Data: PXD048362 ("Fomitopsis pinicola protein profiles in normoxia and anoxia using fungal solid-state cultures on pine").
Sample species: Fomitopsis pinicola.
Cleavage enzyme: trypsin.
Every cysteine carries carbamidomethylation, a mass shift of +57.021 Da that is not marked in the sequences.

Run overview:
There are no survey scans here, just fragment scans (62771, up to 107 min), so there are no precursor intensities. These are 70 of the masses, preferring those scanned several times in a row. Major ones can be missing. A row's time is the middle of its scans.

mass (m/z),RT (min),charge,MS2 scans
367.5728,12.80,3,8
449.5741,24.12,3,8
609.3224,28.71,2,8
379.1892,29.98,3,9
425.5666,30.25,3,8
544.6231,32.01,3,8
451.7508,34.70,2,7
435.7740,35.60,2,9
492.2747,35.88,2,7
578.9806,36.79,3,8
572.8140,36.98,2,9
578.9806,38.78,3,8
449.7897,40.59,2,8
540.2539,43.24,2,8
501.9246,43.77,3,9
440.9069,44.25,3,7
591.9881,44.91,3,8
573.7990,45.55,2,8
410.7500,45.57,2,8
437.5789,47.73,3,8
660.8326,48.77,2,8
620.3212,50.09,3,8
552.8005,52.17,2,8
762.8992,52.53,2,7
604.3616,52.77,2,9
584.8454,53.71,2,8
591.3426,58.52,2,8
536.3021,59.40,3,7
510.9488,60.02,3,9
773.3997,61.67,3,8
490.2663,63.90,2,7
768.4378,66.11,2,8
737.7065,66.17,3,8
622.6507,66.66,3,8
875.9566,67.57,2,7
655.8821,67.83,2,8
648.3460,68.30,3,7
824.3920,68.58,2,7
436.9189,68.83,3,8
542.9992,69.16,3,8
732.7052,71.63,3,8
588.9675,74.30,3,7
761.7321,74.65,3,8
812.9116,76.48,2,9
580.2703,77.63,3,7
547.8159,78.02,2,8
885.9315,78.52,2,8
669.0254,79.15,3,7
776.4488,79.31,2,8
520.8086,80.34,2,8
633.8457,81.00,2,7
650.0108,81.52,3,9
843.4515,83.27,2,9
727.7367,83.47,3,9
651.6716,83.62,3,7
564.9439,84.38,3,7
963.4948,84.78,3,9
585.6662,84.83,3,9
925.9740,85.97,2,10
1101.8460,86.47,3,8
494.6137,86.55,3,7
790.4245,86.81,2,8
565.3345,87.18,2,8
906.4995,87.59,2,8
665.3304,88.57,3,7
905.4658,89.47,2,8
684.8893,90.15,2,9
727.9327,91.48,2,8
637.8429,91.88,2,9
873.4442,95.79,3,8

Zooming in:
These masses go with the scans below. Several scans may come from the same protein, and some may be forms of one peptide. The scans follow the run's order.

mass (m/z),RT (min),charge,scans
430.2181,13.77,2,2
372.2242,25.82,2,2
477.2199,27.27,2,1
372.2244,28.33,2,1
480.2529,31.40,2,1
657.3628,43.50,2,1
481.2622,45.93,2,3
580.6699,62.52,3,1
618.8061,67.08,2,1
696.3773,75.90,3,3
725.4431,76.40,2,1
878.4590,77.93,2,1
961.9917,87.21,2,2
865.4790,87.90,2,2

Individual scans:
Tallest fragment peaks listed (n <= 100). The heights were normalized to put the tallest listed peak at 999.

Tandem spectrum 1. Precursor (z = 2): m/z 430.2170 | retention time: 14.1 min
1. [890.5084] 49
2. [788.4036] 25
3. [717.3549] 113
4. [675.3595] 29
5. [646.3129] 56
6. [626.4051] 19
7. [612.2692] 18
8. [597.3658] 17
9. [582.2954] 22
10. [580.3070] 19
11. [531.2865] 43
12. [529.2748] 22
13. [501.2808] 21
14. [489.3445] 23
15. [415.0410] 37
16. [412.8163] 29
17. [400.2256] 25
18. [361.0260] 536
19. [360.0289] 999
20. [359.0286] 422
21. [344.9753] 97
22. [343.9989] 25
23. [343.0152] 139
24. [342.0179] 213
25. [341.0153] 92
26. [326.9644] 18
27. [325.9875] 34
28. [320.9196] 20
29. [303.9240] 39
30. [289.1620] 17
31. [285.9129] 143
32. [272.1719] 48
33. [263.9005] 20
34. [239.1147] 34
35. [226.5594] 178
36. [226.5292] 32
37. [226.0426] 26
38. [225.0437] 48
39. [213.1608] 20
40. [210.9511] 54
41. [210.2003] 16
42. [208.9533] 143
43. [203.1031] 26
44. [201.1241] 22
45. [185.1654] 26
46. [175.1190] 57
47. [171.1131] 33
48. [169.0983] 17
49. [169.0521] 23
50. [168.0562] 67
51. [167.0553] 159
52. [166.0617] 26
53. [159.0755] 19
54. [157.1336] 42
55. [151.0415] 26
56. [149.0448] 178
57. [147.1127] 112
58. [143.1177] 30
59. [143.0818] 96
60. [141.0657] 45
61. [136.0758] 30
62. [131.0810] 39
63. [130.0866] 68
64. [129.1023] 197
Matched peaks:
175.12	y1 +R
289.16	y2 +N
531.29	y4 +EL
646.31	y5 +D
717.35	y6 +A
788.40	y7 +A
143.08	b2 +AA
Sequence: AAADELNR
Confidence: 90%
Runners-up: none in contention
Source protein: BTB domain-containing protein (FOMPIDRAFT_1047392, S8FXR5, Fomitopsis schrenkii)

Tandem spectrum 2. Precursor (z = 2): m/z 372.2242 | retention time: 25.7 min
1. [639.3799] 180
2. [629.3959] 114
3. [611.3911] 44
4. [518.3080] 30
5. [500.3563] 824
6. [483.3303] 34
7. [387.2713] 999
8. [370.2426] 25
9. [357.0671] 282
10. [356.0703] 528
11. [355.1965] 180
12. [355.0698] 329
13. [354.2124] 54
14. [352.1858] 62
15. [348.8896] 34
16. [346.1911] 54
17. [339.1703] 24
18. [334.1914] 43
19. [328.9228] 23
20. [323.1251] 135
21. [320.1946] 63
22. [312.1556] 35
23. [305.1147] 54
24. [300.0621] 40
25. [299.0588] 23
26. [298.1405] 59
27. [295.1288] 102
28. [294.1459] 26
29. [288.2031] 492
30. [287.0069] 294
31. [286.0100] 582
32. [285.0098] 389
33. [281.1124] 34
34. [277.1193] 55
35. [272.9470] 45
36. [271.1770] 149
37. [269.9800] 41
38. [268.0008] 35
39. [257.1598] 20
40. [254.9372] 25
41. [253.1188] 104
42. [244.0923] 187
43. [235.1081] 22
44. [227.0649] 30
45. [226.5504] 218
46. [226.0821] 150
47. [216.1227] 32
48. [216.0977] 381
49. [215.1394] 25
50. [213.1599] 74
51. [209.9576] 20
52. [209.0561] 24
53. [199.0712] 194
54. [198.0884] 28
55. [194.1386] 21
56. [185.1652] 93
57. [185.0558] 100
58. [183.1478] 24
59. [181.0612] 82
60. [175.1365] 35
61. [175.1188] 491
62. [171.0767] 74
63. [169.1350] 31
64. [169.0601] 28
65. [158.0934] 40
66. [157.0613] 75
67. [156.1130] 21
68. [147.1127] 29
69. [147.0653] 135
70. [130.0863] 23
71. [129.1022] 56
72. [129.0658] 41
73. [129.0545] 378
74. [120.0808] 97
Matched peaks:
175.12	y1 +R
288.20	y2 +L
387.27	y3 +V
500.36	y4 +L
244.09	b3 +DGA
158.09	y1-NH3
271.18	y2-NH3
370.24	y3-NH3
483.33	y4-NH3
611.39	y6-NH3
226.08	b3-H2O
339.17	b4-H2O
216.10	a3
Sequence: DGALVLR
Confidence: 15%
Runners-up: AGDLIVR, probability 15%

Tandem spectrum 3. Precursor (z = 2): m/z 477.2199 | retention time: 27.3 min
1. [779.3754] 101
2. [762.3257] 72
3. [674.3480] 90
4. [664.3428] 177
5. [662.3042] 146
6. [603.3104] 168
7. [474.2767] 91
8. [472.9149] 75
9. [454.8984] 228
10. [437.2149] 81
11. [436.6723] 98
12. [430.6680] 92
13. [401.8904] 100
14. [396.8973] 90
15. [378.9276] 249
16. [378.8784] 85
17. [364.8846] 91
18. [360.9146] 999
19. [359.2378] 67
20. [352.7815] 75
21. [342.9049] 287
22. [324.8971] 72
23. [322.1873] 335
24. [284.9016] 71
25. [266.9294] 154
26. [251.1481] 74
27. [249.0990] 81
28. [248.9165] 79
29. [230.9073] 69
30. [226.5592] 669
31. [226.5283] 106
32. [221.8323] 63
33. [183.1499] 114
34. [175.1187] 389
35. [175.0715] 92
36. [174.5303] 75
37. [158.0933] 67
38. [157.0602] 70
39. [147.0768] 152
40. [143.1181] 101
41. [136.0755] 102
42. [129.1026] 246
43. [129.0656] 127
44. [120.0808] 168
Matched peaks:
175.12	y1 +R
322.19	y2 +F
437.21	y3 +D
664.34	y5 +NI
779.38	y6 +D
175.07	b2 +SS
158.09	y1-NH3
157.06	b2-H2O
147.08	a2
120.08	immonium F
Sequence: SSDNIDFR
Confidence: 99%
Runners-up: none in contention
Source protein: BTB domain-containing protein (FOMPIDRAFT_1047392, S8FXR5, Fomitopsis schrenkii)

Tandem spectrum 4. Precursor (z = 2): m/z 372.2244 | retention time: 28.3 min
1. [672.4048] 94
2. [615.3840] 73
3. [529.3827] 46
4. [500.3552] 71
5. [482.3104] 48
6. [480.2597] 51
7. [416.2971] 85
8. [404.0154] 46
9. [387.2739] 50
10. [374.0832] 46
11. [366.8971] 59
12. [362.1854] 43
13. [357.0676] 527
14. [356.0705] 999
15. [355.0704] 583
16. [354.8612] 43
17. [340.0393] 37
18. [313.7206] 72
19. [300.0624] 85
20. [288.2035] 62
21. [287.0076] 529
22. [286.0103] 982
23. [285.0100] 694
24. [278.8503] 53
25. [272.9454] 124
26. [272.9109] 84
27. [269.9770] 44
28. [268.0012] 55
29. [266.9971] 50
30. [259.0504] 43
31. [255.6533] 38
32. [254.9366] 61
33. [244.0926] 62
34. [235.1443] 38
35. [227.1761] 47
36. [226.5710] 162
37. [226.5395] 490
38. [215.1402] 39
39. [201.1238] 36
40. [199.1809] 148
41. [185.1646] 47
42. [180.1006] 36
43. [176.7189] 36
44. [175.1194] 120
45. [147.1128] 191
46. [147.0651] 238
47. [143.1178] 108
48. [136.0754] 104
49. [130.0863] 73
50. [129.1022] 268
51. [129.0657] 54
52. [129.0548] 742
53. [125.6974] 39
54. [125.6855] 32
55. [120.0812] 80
Matched peaks:
175.12	y1 +R
387.27	y3 +IV
500.36	y4 +L
615.38	y5 +D
672.40	y6 +G
129.07	b2 +AG
244.09	b3 +D
Sequence: AGDLIVR
Confidence: 60%
Runners-up: AGDLLVR, probability 10%
These differ only by I and L, which have the same mass.
Source protein: Ubiquitin carboxyl-terminal hydrolase (FOMPIDRAFT_1038210, S8DYQ9, Fomitopsis schrenkii), if the peptide is right

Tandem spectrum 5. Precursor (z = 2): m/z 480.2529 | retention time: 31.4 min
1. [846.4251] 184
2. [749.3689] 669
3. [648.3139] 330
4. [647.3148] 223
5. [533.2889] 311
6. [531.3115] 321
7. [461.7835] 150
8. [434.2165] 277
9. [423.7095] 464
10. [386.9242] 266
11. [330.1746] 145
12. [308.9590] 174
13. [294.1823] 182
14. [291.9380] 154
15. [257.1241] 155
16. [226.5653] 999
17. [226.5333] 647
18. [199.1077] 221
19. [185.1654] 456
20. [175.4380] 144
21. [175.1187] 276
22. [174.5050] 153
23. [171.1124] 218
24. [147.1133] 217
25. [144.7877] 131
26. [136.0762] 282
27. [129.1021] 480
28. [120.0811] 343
Matched peaks:
175.12	y1 +R
434.22	y3 +VC
533.29	y4 +V
648.31	y5 +D
749.37	y6 +T
846.43	y7 +P
423.71	y7++
294.18	b3-H2O
Sequence: LPTDVVCR
Confidence: 99%
Runners-up: none in contention
Source protein: BTB domain-containing protein (FOMPIDRAFT_1047392, S8FXR5, Fomitopsis schrenkii)

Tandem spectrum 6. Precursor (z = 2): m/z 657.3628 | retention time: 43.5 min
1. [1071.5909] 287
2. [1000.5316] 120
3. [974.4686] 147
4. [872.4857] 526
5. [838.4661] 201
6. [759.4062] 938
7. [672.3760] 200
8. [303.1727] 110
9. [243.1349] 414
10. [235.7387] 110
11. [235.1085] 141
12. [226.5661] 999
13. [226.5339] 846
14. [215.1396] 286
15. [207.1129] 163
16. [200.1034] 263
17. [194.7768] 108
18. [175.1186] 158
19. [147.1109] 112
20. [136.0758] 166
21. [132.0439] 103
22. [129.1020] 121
Matched peaks:
175.12	y1 +R
303.17	y3 +AG
672.38	y7
759.41	y8 +S
872.49	y9 +I
1071.59	y11 +AQ
243.13	b2 +LE
215.14	a2
200.10	int AQ
Sequence: LEAQISGLQAAGR
Confidence: 99%
Runners-up: none in contention
Source protein: Ubiquitin carboxyl-terminal hydrolase (FOMPIDRAFT_1038210, S8DYQ9, Fomitopsis schrenkii)

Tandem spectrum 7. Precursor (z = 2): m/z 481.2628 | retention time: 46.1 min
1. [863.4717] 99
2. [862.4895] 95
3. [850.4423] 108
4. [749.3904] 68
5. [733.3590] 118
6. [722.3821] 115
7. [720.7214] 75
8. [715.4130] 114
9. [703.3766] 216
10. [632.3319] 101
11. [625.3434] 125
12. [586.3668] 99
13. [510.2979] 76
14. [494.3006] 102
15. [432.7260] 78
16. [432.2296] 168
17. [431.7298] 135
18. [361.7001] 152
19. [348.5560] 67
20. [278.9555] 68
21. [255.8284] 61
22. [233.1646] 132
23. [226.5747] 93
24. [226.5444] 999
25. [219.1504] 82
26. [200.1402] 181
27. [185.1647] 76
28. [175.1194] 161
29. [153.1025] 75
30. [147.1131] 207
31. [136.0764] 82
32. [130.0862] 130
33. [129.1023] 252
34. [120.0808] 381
Matched peaks: no ion series assigned
Sequence: unidentified

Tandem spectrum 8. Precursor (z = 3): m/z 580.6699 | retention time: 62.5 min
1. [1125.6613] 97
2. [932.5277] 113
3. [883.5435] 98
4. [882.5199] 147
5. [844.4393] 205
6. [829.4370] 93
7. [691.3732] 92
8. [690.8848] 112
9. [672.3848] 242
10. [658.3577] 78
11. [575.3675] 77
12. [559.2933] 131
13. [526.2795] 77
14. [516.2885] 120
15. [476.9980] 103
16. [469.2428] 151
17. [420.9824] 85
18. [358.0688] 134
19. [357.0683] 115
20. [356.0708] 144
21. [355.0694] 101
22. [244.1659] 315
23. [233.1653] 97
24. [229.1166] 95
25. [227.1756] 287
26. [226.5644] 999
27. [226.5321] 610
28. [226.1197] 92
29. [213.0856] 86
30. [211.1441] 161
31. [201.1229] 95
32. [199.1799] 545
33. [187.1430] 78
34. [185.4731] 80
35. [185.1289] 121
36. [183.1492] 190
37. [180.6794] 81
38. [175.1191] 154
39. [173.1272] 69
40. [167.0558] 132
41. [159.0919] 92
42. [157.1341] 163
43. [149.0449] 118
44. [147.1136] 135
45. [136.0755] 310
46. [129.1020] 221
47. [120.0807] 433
Matched peaks:
147.11	y1 +K
244.17	y2 +P
672.38	y6
882.52	y8 +PI
1125.66	y10 +KD
227.18	b2 +II
129.10	y1-H2O
199.18	a2
469.24	int PQKD
136.08	immonium Y
Sequence: IIYPQKDPILSDLPK
Confidence: 90%
Runners-up: none in contention
Source protein: BTB domain-containing protein (FOMPIDRAFT_1047392, S8FXR5, Fomitopsis schrenkii)

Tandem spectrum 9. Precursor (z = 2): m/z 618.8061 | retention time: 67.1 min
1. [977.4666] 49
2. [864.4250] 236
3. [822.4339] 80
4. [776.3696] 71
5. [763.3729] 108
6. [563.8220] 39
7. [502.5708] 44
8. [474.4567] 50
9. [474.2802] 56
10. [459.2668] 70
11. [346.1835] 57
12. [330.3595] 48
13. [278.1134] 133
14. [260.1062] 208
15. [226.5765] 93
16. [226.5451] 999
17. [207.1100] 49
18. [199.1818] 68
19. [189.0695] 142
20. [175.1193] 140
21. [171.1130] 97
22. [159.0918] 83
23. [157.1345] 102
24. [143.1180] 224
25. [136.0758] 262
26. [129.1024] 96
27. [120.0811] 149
Matched peaks:
175.12	y1 +R
474.28	y3 +WL
763.37	y6 +SSD
864.43	y7 +T
189.07	b2 +GM
260.11	b3 +A
159.09	immonium W
Sequence: GMAITSSDWLR
Confidence: 99%
Runners-up: none in contention
Source protein: Ubiquitin carboxyl-terminal hydrolase (FOMPIDRAFT_1038210, S8DYQ9, Fomitopsis schrenkii)

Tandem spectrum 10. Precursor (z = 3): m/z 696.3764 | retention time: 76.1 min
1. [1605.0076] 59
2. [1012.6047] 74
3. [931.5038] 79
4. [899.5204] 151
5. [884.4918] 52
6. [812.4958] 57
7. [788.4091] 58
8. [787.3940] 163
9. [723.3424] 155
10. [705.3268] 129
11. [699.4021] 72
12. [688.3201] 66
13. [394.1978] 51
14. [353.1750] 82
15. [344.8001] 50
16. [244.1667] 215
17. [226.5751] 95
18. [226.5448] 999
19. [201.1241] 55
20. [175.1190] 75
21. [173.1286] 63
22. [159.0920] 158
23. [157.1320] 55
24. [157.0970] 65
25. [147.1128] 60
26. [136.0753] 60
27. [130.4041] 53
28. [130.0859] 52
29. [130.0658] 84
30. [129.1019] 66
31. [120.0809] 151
Matched peaks:
147.11	y1 +K
244.17	y2 +P
699.40	y7
812.50	y8 +L
899.52	y9 +S
1012.60	y10 +I
723.34	b7
129.10	y1-H2O
130.09	y1-NH3
705.33	b7-H2O
Sequence: EAHNALSPPSAISLDGLGLPK
Confidence: 90%
Runners-up: none in contention
Source protein: Ubiquitin carboxyl-terminal hydrolase (FOMPIDRAFT_1038210, S8DYQ9, Fomitopsis schrenkii)

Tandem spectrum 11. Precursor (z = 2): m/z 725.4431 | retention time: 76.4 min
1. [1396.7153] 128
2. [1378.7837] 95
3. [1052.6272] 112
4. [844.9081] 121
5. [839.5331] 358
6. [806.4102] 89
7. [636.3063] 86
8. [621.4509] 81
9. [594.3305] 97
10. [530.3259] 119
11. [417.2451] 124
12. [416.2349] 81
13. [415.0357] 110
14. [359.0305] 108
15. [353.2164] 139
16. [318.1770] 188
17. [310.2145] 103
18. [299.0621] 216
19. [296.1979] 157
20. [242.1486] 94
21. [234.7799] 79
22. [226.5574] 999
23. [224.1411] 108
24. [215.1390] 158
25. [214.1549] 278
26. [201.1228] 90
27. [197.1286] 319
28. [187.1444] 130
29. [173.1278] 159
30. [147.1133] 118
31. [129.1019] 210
Matched peaks:
147.11	y1 +K
318.18	y3 +GN
417.25	y4 +V
530.33	y5 +L
839.53	y8 +PVI
1052.63	y10 +NV
242.15	b2 +QL
129.10	y1-H2O
224.14	b2-H2O
594.33	b6-NH3
214.15	a2
296.20	int VPV
310.21	int PVI
Sequence: QLGVNVPVILVGNK
Confidence: 99%
Runners-up: none in contention
Source protein: Mitochondrial Rho GTPase (DAEQUDRAFT_721423, A0A165TTI8, Daedalea quercina)

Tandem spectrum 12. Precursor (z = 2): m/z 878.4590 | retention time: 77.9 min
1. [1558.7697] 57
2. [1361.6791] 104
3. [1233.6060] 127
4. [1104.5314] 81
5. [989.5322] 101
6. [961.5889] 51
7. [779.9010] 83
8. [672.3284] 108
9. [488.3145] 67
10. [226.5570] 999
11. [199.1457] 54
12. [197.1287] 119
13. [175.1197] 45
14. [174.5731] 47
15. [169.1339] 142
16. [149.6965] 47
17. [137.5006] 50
Matched peaks:
175.12	y1 +R
488.31	y4 +SLL
989.53	y9
1233.61	y11 +ED
1361.68	y12 +Q
199.15	b2 +VV
672.33	y12-H2O++
Sequence: VVPVQEDGDTLDSLLR
Confidence: 90%
Runners-up: none in contention
Source protein: BTB domain-containing protein (FOMPIDRAFT_1047392, S8FXR5, Fomitopsis schrenkii)

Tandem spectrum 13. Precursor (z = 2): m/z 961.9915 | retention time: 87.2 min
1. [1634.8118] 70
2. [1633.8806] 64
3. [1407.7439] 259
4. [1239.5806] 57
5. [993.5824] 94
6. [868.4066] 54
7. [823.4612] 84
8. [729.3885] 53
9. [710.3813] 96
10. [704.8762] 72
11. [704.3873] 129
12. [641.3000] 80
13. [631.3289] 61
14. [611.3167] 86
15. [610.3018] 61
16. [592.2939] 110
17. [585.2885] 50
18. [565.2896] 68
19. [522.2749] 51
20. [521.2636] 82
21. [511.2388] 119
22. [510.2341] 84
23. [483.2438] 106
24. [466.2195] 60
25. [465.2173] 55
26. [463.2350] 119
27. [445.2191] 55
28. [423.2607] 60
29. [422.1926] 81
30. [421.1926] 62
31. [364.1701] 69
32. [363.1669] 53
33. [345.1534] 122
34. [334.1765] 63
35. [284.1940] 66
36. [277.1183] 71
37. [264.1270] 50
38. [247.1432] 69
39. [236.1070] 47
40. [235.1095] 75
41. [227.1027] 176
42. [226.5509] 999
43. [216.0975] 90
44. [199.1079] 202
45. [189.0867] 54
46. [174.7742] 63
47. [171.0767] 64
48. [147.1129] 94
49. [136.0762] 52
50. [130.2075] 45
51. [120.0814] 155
Matched peaks:
147.11	y1 +K
423.26	y3 +YL
710.38	y5 +WT
823.46	y6 +I
993.58	y8 +GI
1407.74	y12
704.39	y12++
189.09	b2 +TS
171.08	b2-H2O
136.08	immonium Y
Sequence: TSTPEPTTDGIIWTYLK
Confidence: 90%
Runners-up: none in contention
Source protein: Peptide N-acetyl-beta-D-glucosaminyl asparaginase amidase A N-terminal domain-containing protein (FOMPIDRAFT_1126369, S8FA66, Fomitopsis schrenkii)

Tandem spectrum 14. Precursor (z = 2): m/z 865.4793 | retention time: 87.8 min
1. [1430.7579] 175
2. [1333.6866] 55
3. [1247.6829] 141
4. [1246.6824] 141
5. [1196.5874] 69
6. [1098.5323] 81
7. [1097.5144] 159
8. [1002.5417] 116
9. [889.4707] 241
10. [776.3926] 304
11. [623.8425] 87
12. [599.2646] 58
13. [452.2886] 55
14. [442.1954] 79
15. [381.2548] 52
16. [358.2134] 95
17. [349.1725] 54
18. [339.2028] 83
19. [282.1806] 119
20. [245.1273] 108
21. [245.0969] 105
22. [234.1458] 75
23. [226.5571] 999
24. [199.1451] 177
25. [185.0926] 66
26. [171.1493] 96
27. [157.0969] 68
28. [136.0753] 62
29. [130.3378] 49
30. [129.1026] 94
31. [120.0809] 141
Matched peaks:
776.39	y7
889.47	y8 +L
1002.54	y9 +I
1246.68	y11 +PF
623.84	y11++
1333.69	y12 +S
1430.76	y13 +P
282.18	b3-H2O
358.21	int PFI
120.08	immonium F
1247.68	y11 isotope
Sequence: VSLPSPFILGSTINER
Confidence: 90%
Runners-up: none in contention
Source protein: Peptide N-acetyl-beta-D-glucosaminyl asparaginase amidase A N-terminal domain-containing protein (FOMPIDRAFT_1126369, S8FA66, Fomitopsis schrenkii)

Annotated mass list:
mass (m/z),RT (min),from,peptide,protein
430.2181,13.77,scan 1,AAADELNR,BTB domain-containing protein (S8FXR5)
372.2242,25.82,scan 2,DGALVLR (only a guess),-
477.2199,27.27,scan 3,SSDNIDFR,BTB domain-containing protein (S8FXR5)
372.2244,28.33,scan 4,AGDLIVR (uncertain),"Ubiquitin carboxyl-terminal hydrolase (S8DYQ9), if the peptide is right"
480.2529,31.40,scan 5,LPTDVVCR,BTB domain-containing protein (S8FXR5)
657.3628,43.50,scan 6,LEAQISGLQAAGR,Ubiquitin carboxyl-terminal hydrolase (S8DYQ9)
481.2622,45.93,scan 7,no label,-
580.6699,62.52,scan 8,IIYPQKDPILSDLPK,BTB domain-containing protein (S8FXR5)
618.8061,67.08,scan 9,GMAITSSDWLR,Ubiquitin carboxyl-terminal hydrolase (S8DYQ9)
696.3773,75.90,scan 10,EAHNALSPPSAISLDGLGLPK,Ubiquitin carboxyl-terminal hydrolase (S8DYQ9)
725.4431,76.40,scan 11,QLGVNVPVILVGNK,Mitochondrial Rho GTPase (A0A165TTI8)
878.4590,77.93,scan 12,VVPVQEDGDTLDSLLR,BTB domain-containing protein (S8FXR5)
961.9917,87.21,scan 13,TSTPEPTTDGIIWTYLK,Peptide N-acetyl-beta-D-glucosaminyl asparaginase amidase A N-terminal domain-containing protein (S8FA66)
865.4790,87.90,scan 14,VSLPSPFILGSTINER,Peptide N-acetyl-beta-D-glucosaminyl asparaginase amidase A N-terminal domain-containing protein (S8FA66)

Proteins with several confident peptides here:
- Scans 1, 3, 5, 8 and 12: 5 peptides of BTB domain-containing protein (FOMPIDRAFT_1047392, S8FXR5, Fomitopsis schrenkii). These scans cover residues 30-37, 77-107, 157-164 and 241-248 of its 1054 residues.
- Scans 6, 9 and 10: 3 peptides of Ubiquitin carboxyl-terminal hydrolase (FOMPIDRAFT_1038210, S8DYQ9, Fomitopsis schrenkii). These scans cover residues 125-156 and 232-244 of its 322 residues. Scan 4 may belong here too.
- Scans 13 and 14: 2 peptides of Peptide N-acetyl-beta-D-glucosaminyl asparaginase amidase A N-terminal domain-containing protein (FOMPIDRAFT_1126369, S8FA66, Fomitopsis schrenkii). These scans cover residues 108-124 and 477-492 of its 573 residues.